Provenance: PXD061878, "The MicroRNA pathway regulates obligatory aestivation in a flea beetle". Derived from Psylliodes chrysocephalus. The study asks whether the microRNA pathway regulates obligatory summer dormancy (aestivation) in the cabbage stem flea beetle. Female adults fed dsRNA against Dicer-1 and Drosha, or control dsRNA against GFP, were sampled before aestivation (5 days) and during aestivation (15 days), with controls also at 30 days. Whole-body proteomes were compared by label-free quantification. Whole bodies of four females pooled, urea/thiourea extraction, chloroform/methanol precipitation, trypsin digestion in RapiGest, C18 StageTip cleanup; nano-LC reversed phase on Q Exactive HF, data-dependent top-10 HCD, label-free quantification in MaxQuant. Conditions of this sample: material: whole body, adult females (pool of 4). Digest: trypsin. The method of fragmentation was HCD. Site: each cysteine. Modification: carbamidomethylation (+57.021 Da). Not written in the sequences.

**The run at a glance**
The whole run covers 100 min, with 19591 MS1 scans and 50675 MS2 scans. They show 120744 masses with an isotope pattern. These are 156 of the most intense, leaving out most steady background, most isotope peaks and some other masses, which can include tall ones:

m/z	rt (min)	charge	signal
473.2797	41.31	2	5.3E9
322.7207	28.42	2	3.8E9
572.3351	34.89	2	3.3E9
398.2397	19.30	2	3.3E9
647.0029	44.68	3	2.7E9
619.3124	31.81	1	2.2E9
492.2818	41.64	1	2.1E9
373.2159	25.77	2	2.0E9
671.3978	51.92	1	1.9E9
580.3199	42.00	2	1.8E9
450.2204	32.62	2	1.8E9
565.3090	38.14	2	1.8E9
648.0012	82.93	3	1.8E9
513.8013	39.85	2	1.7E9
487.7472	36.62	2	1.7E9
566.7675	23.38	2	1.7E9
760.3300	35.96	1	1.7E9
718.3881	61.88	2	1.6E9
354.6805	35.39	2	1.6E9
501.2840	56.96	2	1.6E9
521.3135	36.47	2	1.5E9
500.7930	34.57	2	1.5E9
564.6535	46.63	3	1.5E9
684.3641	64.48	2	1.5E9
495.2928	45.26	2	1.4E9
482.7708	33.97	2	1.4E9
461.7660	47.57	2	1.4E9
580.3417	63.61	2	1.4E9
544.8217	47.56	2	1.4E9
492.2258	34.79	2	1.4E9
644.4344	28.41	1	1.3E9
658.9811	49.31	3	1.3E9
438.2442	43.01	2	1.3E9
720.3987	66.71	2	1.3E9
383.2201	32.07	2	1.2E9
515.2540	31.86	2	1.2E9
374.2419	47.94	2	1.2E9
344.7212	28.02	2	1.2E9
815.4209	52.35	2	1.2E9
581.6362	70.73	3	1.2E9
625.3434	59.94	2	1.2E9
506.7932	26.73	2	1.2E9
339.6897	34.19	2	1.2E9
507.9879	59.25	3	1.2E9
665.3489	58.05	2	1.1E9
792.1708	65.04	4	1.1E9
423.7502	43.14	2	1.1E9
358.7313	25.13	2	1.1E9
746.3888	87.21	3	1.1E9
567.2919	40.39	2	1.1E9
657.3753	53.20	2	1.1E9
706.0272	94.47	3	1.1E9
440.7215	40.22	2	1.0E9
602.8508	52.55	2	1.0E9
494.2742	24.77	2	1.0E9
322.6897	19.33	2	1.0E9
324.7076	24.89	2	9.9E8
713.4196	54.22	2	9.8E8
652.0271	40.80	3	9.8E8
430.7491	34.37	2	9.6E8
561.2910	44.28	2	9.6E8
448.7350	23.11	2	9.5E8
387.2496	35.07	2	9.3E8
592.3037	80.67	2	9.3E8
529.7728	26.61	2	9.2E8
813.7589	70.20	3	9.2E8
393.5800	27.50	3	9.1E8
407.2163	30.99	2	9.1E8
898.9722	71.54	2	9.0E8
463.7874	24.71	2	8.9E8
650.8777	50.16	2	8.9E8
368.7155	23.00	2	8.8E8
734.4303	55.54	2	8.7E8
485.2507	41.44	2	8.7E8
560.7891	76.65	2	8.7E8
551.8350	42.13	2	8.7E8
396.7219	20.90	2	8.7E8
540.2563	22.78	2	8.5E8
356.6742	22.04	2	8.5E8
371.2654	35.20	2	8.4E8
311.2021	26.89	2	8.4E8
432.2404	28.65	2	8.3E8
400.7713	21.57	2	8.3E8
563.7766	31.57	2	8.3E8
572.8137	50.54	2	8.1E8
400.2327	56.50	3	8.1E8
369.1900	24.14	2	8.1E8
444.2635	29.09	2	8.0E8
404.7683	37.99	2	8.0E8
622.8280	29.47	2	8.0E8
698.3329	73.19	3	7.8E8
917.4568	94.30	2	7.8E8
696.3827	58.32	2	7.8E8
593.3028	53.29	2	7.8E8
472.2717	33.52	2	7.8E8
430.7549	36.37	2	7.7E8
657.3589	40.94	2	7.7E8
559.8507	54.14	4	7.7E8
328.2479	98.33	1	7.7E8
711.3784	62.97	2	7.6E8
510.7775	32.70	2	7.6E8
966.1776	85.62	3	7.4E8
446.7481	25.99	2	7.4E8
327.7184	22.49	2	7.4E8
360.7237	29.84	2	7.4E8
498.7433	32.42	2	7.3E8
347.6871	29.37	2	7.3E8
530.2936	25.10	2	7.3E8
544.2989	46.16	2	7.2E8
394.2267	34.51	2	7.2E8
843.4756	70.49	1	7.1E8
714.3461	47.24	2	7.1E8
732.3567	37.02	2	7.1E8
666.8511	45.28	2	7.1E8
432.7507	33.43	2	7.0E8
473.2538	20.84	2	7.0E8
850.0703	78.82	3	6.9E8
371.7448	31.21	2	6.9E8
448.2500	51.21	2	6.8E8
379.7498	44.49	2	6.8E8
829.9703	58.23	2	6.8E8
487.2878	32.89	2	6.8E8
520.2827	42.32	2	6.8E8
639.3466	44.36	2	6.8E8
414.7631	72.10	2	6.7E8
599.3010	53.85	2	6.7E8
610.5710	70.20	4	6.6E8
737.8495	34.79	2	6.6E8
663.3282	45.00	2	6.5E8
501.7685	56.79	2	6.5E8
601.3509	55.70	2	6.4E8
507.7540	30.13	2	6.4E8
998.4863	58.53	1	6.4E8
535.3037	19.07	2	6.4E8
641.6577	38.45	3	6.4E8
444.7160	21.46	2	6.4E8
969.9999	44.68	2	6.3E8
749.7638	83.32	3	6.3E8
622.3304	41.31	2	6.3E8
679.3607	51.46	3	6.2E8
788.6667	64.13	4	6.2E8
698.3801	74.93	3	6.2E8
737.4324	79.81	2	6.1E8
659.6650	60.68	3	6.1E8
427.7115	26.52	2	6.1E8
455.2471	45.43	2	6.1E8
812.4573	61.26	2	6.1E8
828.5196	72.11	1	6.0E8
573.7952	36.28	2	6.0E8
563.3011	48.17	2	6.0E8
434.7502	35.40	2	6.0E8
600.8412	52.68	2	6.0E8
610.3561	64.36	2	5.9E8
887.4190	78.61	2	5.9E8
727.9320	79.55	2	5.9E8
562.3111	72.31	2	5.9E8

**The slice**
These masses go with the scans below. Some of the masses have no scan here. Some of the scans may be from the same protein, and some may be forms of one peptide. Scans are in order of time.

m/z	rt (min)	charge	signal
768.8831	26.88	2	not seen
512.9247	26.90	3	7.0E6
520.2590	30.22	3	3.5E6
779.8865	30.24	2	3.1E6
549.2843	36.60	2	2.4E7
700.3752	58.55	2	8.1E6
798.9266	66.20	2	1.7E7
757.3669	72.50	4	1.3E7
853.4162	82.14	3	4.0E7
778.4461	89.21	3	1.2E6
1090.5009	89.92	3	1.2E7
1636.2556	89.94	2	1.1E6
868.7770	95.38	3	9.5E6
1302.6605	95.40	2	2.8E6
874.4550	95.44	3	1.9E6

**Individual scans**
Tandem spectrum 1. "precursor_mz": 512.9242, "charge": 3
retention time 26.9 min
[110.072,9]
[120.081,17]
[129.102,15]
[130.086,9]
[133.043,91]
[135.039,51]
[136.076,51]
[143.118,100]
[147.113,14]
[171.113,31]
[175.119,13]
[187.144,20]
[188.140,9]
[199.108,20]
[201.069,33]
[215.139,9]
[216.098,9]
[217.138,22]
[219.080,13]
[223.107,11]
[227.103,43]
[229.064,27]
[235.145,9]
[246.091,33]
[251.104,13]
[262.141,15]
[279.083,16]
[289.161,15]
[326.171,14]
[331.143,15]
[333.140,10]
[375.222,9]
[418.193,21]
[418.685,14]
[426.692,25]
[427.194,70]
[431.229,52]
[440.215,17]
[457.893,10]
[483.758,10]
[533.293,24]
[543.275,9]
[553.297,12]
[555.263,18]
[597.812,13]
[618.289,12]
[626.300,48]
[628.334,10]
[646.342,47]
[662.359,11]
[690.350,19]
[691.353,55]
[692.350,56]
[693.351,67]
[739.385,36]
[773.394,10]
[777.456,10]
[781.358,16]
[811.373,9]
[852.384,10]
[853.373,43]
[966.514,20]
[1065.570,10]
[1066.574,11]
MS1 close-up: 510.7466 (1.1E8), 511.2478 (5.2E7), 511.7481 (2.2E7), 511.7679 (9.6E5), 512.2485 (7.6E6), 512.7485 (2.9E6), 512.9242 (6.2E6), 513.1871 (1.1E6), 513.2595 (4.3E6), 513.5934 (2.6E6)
Peak labels:
ion	m/z
imm H	110.072
y1+	175.119
b2-NH3+	229.064
b2+	246.091
y2+	289.161
int(PEV)	326.171
y11+++	431.229
int(NPEV)	440.215
y8++	483.758
y9++	533.293
int(PEVNI)	553.297
y4+	555.263
y10++	597.812
y5+	626.300
y11++	646.342
y6+	739.385
b7-NH3+	781.358
y8+	966.514
y9+	1065.570
y9+ isotope	1066.574
Suggested sequence: MNPEVNIIAHENR
Confidence: very high, 99%
Alternative assignments: -

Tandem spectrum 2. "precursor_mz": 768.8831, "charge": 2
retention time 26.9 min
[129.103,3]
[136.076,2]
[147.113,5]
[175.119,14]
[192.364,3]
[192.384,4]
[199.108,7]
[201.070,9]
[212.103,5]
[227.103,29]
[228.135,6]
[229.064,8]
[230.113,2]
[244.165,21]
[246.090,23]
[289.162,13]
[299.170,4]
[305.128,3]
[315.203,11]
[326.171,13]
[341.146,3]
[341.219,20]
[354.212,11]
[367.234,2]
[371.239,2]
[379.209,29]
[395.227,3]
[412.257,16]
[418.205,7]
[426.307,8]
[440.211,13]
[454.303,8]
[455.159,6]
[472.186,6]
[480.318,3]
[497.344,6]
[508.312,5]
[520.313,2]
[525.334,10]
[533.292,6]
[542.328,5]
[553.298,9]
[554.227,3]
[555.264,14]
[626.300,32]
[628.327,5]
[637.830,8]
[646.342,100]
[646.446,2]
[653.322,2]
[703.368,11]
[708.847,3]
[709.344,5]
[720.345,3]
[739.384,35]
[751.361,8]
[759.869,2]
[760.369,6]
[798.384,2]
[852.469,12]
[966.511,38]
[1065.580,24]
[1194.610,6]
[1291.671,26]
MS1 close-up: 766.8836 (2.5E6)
The same neutral mass as scan 1, at another charge and at about the same time. Recurring here: scan 1's y2+, y4+, y5+, y6+, y8+, y9+, y9++ and y11++.
Peak labels:
ion	m/z
y1+	175.119
int(PE-CO)	199.108
int(NP)	212.103
int(PE)	227.103
int(NI)	228.135
b2-NH3+	229.064
b2+	246.090
y2+	289.162
int(PEV)	326.171
int(NPE)	341.146
int(NII)	341.219
int(NIIA)	412.257
y3+	418.205
int(NPEV)	440.211
b4-NH3+	455.159
b4+	472.186
y9++	533.292
int(PEVNI)	553.298
b5-NH3+	554.227
y4+	555.264
y5+	626.300
y11-NH3++	637.830
y11++	646.342
y12++	703.368
y6+	739.384
prec-NH3++	760.369
b7+	798.384
y7+	852.469
y8+	966.511
y9+	1065.580
y11+	1291.671
Suggested sequence: MNPEVNIIAHENR
Confidence: very high, 99%
Alternative assignments: -

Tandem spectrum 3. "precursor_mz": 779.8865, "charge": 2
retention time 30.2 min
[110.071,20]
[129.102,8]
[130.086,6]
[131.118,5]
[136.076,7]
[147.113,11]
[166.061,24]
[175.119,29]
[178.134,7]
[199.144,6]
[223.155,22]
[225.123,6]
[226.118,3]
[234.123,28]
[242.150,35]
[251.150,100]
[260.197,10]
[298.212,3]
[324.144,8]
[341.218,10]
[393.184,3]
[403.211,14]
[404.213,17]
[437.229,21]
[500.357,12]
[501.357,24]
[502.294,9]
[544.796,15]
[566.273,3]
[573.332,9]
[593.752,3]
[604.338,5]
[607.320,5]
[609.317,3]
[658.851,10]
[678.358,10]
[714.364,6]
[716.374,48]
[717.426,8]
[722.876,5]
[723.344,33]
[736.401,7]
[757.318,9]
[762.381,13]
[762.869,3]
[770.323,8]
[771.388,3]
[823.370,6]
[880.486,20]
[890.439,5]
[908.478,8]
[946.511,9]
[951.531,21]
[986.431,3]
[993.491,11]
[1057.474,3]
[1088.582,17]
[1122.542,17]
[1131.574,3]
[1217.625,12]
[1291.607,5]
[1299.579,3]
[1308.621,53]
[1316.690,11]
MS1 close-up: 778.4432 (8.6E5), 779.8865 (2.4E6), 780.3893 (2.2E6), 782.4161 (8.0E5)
Peak labels:
ion	m/z
imm H	110.071
y1-H2O+	129.102
y1-NH3+	130.086
imm Y	136.076
y1+	147.113
a2+	223.155
b2+	251.150
y2+	260.197
int(HW)	324.144
b3+	437.229
y4+	502.294
b4+	566.273
y5+	573.332
y11++	723.344
y6+	736.401
b6+	823.370
b7+	986.431
y8+	993.491
b8+	1057.474
y9+	1122.542
y10-NH3+	1291.607
b10+	1299.579
y10+	1308.621
Suggested sequence: LHWEEQYANQIK
Confidence: very high, 99%
Alternative assignments: -
Probably mixed in: LQVEHAYINTITR, charge 2, m/z 779.43; its peaks: y1+ 175.119, b2+ 242.150, b3+ 341.218, y5+ 604.338, b5+ 607.320, b6+ 678.358, y6+ 717.426, y7+ 880.486, y8+ 951.531, y9+ 1088.582, y10+ 1217.625, y11+ 1316.690

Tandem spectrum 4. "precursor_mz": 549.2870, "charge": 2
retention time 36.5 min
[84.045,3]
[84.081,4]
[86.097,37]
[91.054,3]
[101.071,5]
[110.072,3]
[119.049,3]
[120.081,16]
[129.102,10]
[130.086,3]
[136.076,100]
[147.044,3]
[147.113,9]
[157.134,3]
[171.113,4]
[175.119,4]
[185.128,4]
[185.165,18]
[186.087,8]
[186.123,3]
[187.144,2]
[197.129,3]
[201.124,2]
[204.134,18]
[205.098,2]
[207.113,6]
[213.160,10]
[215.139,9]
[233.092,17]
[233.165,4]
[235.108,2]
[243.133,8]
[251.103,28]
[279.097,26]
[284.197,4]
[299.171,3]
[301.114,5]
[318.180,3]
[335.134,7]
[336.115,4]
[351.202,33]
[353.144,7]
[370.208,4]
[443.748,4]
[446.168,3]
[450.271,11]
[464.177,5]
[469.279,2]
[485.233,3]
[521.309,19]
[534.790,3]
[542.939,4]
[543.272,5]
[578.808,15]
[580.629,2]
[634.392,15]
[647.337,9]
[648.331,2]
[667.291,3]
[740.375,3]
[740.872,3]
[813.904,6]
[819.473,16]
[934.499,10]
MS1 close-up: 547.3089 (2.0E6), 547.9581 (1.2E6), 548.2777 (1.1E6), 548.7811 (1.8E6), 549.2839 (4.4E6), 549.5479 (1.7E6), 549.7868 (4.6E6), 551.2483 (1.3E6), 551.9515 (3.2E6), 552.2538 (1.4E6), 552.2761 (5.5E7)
Peak labels:
ion	m/z
imm Q-NH3	84.045
imm K-NH3	84.081
imm L/I	86.097
imm Q	101.071
imm F	120.081
y1-H2O+	129.102
y1-NH3+	130.086
imm Y	136.076
y1+	147.113
int(IA-CO)	157.134
int(AV)	171.113
int(IA)	185.128
int(GQ)	186.087
y2-H2O+	186.123
y2+	204.134
int(FG)	205.098
a2+	251.103
b2+	279.097
int(IAV)	284.197
int(GQI)	299.171
int(DGQ)	301.114
int(AVF)	318.180
b3+	336.115
y3+	351.202
int(GQIA)	370.208
b4-H2O+	446.168
y4+	450.271
b4+	464.177
y5+	521.309
y6+	634.392
y8+	819.473
y9+	934.499
Suggested sequence: YDGQIAVFGK
Confidence: very high, 99%
Alternative assignments: -

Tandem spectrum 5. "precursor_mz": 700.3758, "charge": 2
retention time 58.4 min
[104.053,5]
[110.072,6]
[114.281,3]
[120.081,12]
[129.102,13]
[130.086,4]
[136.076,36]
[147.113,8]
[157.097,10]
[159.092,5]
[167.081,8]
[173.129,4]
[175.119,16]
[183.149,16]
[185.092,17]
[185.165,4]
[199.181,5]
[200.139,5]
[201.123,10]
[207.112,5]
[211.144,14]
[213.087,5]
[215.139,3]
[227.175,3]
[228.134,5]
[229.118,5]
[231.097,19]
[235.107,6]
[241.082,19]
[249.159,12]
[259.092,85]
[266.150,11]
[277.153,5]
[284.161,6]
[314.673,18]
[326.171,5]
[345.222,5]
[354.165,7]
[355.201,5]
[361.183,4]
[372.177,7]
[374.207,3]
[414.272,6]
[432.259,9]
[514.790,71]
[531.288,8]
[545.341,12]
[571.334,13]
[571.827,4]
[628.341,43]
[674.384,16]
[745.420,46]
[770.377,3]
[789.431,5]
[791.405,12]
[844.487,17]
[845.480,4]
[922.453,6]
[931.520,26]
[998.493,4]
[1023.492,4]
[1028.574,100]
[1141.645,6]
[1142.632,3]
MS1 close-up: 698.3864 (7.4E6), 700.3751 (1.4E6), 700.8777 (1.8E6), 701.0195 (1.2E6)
Peak labels:
ion	m/z
int(PS-CO)	157.097
int(PS-H2O)	167.081
int(LS-CO)	173.129
y1+	175.119
int(LP-CO)	183.149
int(PS)	185.092
int(LS)	201.123
int(LP)	211.144
a2+	231.097
b2-H2O+	241.082
b2+	259.092
int(PSV-H2O)	266.150
int(PSV)	284.161
y3+	345.222
b3-H2O+	354.165
b3+	372.177
y4+	432.259
y10++	514.790
y5+	545.341
y11++	571.334
y6+	674.384
y7+	745.420
y8+	844.487
y9+	931.520
y10+	1028.574
Suggested sequence: EELPSVAELSGLR
Confidence: very high, 99%
Alternative assignments: -

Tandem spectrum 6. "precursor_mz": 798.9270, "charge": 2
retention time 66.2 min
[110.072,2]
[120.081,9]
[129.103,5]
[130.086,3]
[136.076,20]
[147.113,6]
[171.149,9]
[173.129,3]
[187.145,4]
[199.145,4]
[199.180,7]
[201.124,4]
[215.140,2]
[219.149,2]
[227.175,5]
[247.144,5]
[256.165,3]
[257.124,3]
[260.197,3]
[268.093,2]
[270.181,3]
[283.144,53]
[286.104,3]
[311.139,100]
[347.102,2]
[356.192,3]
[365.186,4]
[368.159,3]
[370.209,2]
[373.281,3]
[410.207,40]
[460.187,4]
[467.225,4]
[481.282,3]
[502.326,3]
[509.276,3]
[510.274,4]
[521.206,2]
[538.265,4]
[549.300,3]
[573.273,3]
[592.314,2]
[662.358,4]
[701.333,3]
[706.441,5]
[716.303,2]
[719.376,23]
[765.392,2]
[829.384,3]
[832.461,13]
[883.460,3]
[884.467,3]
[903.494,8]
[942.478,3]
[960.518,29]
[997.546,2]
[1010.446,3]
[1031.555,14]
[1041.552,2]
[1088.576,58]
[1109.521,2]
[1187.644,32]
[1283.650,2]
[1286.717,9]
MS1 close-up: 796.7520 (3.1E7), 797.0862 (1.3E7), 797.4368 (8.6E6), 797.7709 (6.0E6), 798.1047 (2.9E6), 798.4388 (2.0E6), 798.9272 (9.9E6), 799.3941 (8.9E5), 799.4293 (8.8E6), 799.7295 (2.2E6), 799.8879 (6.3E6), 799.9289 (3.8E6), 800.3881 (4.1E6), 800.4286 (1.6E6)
Peak labels:
ion	m/z
imm F	120.081
y1-H2O+	129.103
y1-NH3+	130.086
imm Y	136.076
y1+	147.113
int(VV-CO)	171.149
int(VV)	199.145
int(LL-CO)	199.180
int(FV-CO)	219.149
int(LL)	227.175
int(FV)	247.144
int(VVG)	256.165
int(GAGA)	257.124
y2+	260.197
a2+	283.144
b2+	311.139
int(GCE)	347.102
y3+	373.281
b3+	410.207
int(IGCE)	460.187
a4+	481.282
y4+	502.326
b4+	509.276
y5+	662.358
y6+	719.376
b8+	765.392
y7+	832.461
y8+	903.494
y9+	960.518
y10+	1031.555
y11+	1088.576
y12+	1187.644
y13+	1286.717
Suggested sequence: YFVVGAGAIGCELLK
Confidence: very high, 99%
Alternative assignments: -

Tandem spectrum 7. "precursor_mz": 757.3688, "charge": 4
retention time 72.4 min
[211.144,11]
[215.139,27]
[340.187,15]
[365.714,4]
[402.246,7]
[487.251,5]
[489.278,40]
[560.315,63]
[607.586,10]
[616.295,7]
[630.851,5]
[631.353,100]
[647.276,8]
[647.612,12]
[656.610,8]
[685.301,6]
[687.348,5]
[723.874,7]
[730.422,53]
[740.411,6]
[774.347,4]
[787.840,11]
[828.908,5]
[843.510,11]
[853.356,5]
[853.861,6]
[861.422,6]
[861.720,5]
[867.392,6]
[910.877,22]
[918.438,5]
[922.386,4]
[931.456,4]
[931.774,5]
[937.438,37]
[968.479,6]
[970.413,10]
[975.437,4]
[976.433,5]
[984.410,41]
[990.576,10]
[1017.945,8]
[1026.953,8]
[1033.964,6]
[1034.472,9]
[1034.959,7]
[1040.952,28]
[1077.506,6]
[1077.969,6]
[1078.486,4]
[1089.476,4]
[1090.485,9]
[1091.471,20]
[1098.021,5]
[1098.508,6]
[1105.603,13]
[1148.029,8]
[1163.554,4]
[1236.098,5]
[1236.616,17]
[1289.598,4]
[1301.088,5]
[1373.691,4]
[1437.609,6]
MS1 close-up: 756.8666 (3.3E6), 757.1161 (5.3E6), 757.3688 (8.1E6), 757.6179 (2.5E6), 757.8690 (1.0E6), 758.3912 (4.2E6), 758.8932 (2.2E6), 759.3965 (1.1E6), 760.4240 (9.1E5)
Peak labels:
ion	m/z
int(PL)	211.144
b2+	215.139
int(PLE)	340.187
y7++	365.714
y3+	402.246
y4+	489.278
y5+	560.315
int(PLEFE)	616.295
y6+	631.353
y12++	687.348
y7+	730.422
y8+	843.510
y15++	861.422
y22+++	867.392
y24+++	937.438
y17++	976.433
y9+	990.576
b17++	1017.945
y18++	1033.964
y18++ isotope	1034.472
b18++	1091.471
y19++	1098.021
y10+	1105.603
b19++	1148.029
y11+	1236.616
y12+	1373.691
Suggested sequence: LTPLEFEKDDDSNFHMDFIVAASNLR via the M+2 peak
Confidence: very high, 99%
Alternative assignments: -

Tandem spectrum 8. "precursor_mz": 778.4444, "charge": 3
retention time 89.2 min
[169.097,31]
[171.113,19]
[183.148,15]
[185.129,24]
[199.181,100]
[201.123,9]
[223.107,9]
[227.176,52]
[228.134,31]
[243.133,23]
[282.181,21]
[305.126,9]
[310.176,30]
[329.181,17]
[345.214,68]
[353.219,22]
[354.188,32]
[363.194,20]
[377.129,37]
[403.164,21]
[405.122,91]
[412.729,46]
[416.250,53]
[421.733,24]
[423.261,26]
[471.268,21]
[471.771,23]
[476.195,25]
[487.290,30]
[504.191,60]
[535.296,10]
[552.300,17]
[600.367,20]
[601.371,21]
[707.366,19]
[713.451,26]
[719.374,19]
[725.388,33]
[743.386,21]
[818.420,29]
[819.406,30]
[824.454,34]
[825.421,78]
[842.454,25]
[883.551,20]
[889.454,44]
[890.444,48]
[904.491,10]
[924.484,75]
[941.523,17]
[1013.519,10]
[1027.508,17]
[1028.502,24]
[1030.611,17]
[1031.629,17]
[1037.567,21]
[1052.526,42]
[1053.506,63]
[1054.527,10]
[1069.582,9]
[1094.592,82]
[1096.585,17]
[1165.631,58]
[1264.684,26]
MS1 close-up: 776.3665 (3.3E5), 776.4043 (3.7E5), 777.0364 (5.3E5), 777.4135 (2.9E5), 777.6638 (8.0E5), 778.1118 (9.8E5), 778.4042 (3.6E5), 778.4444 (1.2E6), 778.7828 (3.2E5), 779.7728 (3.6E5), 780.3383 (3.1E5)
Peak labels:
ion	m/z
a2+	199.181
b2+	227.176
int(VAG)	228.134
int(IPA)	282.181
y2+	310.176
int(PAIA)	353.219
int(CLE)	403.164
y3+	423.261
y4+	552.300
y6+	825.421
y17-NH3++	904.491
y7+	924.484
y8+	1037.567
y9+	1094.592
y10+	1165.631
y11+	1264.684
Suggested sequence: IIPAIATTTSVVAGLVCLELYK via the M+1 peak
Confidence: high, 90%
Alternative assignments: -

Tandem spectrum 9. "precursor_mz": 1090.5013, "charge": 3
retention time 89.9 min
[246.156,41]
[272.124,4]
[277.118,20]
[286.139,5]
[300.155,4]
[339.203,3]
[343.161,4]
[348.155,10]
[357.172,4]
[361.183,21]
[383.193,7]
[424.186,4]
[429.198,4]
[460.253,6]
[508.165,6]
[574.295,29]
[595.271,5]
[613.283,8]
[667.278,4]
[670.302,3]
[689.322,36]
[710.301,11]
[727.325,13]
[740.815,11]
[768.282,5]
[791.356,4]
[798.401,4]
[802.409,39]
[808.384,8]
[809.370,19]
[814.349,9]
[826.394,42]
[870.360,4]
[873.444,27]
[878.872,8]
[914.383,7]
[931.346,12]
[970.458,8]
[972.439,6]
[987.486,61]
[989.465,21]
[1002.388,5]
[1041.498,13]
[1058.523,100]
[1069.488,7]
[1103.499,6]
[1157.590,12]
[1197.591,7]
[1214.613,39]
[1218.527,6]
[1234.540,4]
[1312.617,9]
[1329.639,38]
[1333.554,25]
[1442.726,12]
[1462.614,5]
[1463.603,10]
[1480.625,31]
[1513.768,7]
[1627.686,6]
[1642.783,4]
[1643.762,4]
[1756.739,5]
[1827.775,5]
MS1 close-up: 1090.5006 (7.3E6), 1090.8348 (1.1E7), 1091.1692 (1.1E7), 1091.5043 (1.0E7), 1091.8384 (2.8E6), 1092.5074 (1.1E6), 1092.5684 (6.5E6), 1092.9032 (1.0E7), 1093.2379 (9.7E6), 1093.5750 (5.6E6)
Peak labels:
ion	m/z
y2+	246.156
int(DGV)	272.124
int(FE)	277.118
int(LDG)	286.139
int(ALD)	300.155
int(ENV)	343.161
int(FEA)	348.155
y3+	361.183
b4+	383.193
int(FFE)	424.186
int(EALD)	429.198
y4+	460.253
int(YNDD)	508.165
y5+	574.295
b6-H2O+	595.271
b6+	613.283
int(PETENV)	670.302
y6+	689.322
b7-NH3+	710.301
b7+	727.325
a8+	798.401
y7+	802.409
b8-H2O+	808.384
b8-NH3+	809.370
b8+	826.394
y8+	873.444
y9-NH3+	970.458
b9-NH3+	972.439
y9+	987.486
b9+	989.465
y10-NH3+	1041.498
y10+	1058.523
b10+	1103.499
y11+	1157.590
y12-NH3+	1197.591
y12+	1214.613
b11+	1218.527
y13-NH3+	1312.617
y13+	1329.639
b12+	1333.554
y14+	1442.726
b13-H2O+	1462.614
b13-NH3+	1463.603
b13+	1480.625
y15+	1513.768
b14+	1627.686
b15+	1756.739
b16+	1827.775
Suggested sequence: VGPETENVYNDDFFEALDGVANALDNVDAR
Confidence: very high, 99%
Alternative assignments: -

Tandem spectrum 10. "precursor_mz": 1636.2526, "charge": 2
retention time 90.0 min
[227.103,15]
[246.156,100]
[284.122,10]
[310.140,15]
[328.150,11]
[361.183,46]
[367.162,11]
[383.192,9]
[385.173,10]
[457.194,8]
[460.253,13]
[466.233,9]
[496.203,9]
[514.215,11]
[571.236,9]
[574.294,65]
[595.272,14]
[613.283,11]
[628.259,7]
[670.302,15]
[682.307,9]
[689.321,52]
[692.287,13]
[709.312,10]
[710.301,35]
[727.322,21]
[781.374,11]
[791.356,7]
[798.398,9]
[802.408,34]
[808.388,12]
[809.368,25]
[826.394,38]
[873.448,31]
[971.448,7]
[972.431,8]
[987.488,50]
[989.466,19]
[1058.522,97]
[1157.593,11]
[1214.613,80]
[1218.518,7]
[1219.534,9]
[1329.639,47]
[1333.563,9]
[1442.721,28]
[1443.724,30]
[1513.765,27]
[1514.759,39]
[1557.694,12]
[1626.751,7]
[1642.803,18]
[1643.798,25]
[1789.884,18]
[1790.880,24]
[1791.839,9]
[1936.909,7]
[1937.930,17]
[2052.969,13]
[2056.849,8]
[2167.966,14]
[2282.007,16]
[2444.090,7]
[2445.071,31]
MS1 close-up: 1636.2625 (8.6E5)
Peak labels:
ion	m/z
int(PE)	227.103
y2+	246.156
int(GPE)	284.122
int(PET-H2O)	310.140
int(PET)	328.150
y3+	361.183
b4+	383.192
int(GPET)	385.173
int(PETE)	457.194
y4+	460.253
b5-H2O+	466.233
int(PETEN)	571.236
y5+	574.294
b6-H2O+	595.272
b6+	613.283
int(PETENV)	670.302
y6+	689.321
b7-H2O+	709.312
b7-NH3+	710.301
b7+	727.322
a8+	798.398
y7+	802.408
b8-H2O+	808.388
b8-NH3+	809.368
b8+	826.394
y8+	873.448
b9-H2O+	971.448
b9-NH3+	972.431
y9+	987.488
b9+	989.466
y10+	1058.522
y11+	1157.593
y12+	1214.613
b11+	1218.518
y13+	1329.639
b12+	1333.563
y14+	1442.721
y14+ isotope	1443.724
y15+	1513.765
y15+ isotope	1514.759
prec-NH3++	1626.751
y16+	1642.803
y16+ isotope	1643.798
y17+	1789.884
y17+ isotope	1790.880
y22+	2444.090
Suggested sequence: VGPETENVYNDDFFEALDGVANALDNVDAR via the M+2 peak
Confidence: high, 95%
Alternative assignments: -

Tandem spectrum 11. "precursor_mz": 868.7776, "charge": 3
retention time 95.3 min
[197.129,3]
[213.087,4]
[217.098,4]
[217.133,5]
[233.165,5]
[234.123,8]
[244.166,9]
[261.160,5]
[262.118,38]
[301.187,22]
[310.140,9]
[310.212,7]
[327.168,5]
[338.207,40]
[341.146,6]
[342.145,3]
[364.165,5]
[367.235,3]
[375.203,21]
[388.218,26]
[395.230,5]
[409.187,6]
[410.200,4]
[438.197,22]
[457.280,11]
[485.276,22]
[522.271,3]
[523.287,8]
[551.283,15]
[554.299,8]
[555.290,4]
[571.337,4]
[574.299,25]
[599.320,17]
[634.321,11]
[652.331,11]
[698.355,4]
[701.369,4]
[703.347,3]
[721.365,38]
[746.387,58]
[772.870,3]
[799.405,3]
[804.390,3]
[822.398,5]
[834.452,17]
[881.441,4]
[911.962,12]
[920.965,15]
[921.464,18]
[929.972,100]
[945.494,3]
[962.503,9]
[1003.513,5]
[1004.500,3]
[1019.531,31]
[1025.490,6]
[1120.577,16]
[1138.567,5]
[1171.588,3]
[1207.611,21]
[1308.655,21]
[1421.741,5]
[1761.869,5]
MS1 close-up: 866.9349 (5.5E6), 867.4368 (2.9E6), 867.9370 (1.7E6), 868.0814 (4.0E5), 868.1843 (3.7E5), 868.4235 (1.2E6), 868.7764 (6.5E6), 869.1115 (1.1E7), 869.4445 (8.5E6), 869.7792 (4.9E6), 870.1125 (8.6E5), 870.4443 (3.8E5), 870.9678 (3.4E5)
Peak labels:
ion	m/z
a2+	197.129
int(PD)	213.087
int(LF-CO)	233.165
int(FN-CO)	234.123
y2+	244.166
int(LF)	261.160
int(FN)	262.118
y3+	301.187
int(PPD)	310.140
a3+	310.212
b3+	338.207
int(PDQ)	341.146
int(LFN)	375.203
y4+	388.218
int(FNF)	409.187
int(PPDQ)	438.197
a4+	457.280
b4+	485.276
int(LFNF)	522.271
int(PPDQL)	551.283
y5+	574.299
b5+	599.320
int(PPDQLT)	652.331
y6+	721.365
b6+	746.387
y7+	834.452
y16++	881.441
y17-H2O++	920.965
y17-NH3++	921.464
y17++	929.972
y8+	962.503
y18++	1003.513
y9+	1019.531
y10+	1120.577
y11+	1207.611
y12+	1308.655
y13+	1421.741
y16+	1761.869
Suggested sequence: (-17.03)-QLLFNFPPDQLTSTGQLFWSGPK
Confidence: very high, 99%
Alternative assignments: -

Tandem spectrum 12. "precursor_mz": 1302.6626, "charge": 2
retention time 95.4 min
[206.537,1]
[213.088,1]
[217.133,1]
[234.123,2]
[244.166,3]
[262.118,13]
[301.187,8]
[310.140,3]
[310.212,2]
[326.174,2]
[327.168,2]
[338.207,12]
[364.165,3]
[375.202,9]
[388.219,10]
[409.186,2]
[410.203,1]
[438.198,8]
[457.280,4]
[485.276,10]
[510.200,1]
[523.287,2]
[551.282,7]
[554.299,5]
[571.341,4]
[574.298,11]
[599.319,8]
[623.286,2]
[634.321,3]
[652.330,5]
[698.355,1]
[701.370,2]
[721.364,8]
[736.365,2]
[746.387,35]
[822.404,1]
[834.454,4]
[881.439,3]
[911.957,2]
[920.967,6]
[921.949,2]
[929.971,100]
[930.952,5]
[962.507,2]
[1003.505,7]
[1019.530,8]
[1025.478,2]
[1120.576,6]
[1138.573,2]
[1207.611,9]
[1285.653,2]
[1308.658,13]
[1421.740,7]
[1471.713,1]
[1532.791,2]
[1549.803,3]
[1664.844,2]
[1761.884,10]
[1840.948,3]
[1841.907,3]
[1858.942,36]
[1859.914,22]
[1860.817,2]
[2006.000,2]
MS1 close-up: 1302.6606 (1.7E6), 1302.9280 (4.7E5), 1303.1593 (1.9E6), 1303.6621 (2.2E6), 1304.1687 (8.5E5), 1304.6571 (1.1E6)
The same neutral mass as scan 11, at another charge and at about the same time. Shared peaks include that scan's y10+, y11+, y12+, y13+, y16+, y16++, y17++ and y18++.
Peak labels:
ion	m/z
int(PD)	213.088
int(FN-CO)	234.123
y2+	244.166
int(FN)	262.118
y3+	301.187
int(PPD)	310.140
a3+	310.212
b3+	338.207
int(LFN)	375.202
y4+	388.219
int(FNF)	409.186
int(PPDQ)	438.198
a4+	457.280
b4+	485.276
int(PPDQL)	551.282
y5+	574.298
b5+	599.319
int(PPDQLT)	652.330
y6+	721.364
b6+	746.387
y7+	834.454
y16++	881.439
y17-H2O++	920.967
y17++	929.971
y8+	962.507
y18++	1003.505
y9+	1019.530
y10+	1120.576
y11+	1207.611
y12+	1308.658
y13+	1421.740
y14+	1549.803
y16+	1761.884
y17-NH3+	1841.907
y17+	1858.942
y18+	2006.000
Suggested sequence: (-17.03)-QLLFNFPPDQLTSTGQLFWSGPK
Confidence: very high, 99%
Alternative assignments: -

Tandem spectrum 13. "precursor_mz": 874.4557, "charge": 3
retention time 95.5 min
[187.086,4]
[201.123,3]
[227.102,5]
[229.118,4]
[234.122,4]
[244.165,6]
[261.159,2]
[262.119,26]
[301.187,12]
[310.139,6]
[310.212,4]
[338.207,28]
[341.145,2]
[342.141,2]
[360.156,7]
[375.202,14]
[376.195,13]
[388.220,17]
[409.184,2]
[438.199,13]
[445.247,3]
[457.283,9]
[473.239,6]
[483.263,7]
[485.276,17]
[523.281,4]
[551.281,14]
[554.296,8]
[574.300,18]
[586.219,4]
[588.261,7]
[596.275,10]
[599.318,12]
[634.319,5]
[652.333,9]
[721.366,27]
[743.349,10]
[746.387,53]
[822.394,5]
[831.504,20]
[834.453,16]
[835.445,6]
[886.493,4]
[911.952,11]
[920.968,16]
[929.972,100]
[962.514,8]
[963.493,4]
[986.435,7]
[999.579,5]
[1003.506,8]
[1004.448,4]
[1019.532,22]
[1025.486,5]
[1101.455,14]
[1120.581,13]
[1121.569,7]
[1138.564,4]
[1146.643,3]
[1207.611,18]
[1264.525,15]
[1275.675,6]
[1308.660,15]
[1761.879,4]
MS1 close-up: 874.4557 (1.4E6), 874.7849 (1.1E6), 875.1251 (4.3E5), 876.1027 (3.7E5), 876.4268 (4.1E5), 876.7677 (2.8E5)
Against scan 11, this peptide measures about 17.03 Da heavier. Recurring here: that scan's y8+, y9+, y10+, y11+, y12+, y16+, y17++ and y18++.
Peak labels:
ion	m/z
int(FN-CO)	234.122
y2+	244.165
int(LF)	261.159
int(FN)	262.119
y3+	301.187
int(PPD)	310.139
b3-NH3+	338.207
int(PDQ)	341.145
int(LFN)	375.202
y4+	388.220
int(FNF)	409.184
int(PPDQ)	438.199
b4-NH3+	485.276
int(PPDQL)	551.281
y5+	574.300
b5-NH3+	599.318
int(PPDQLT)	652.333
y6+	721.366
b6-NH3+	746.387
y7+	834.453
y17-H2O++	920.968
y17++	929.972
y8+	962.514
y18++	1003.506
y9+	1019.532
y10+	1120.581
y11+	1207.611
y12+	1308.660
y16+	1761.879
Suggested sequence: QLLFNFPPDQLTSTGQLFWSGPK
Confidence: very high, 99%
Alternative assignments: -

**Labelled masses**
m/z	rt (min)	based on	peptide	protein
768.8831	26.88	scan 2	MNPEVNIIAHENR	E1 ubiquitin-activating enzyme (A0A9P0CED6)
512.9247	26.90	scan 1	MNPEVNIIAHENR	E1 ubiquitin-activating enzyme (A0A9P0CED6)
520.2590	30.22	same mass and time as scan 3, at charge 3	LHWEEQYANQIK	E1 ubiquitin-activating enzyme (A0A9P0CED6)
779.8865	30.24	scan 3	LHWEEQYANQIK	E1 ubiquitin-activating enzyme (A0A9P0CED6)
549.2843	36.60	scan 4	YDGQIAVFGK	E1 ubiquitin-activating enzyme (A0A9P0CED6)
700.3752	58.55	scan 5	EELPSVAELSGLR	E1 ubiquitin-activating enzyme (A0A9P0CED6)
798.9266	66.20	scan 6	YFVVGAGAIGCELLK	E1 ubiquitin-activating enzyme (A0A9P0CED6)
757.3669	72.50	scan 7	LTPLEFEKDDDSNFHMDFIVAASNLR via the M+2 peak	E1 ubiquitin-activating enzyme (A0A9P0CED6)
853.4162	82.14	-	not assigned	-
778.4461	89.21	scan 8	IIPAIATTTSVVAGLVCLELYK via the M+1 peak	E1 ubiquitin-activating enzyme (A0A9P0CED6)
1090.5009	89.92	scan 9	VGPETENVYNDDFFEALDGVANALDNVDAR	E1 ubiquitin-activating enzyme (A0A9P0CED6)
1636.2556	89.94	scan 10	VGPETENVYNDDFFEALDGVANALDNVDAR via the M+2 peak	E1 ubiquitin-activating enzyme (A0A9P0CED6)
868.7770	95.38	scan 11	(-17.03)-QLLFNFPPDQLTSTGQLFWSGPK	E1 ubiquitin-activating enzyme (A0A9P0CED6)
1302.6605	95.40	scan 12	(-17.03)-QLLFNFPPDQLTSTGQLFWSGPK	E1 ubiquitin-activating enzyme (A0A9P0CED6)
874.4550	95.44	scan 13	QLLFNFPPDQLTSTGQLFWSGPK	E1 ubiquitin-activating enzyme (A0A9P0CED6)

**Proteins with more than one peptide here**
- Scans 1, 2, 3, 4, 5, 6, 7, 8, 9, 10, 11, 12 and 13: 9 peptides of E1 ubiquitin-activating enzyme (PSYICH_LOCUS677, A0A9P0CED6). These scans cover residues 441-450, 461-475, 528-570, 701-735, 820-858 and 879-900 of its 1041 residues.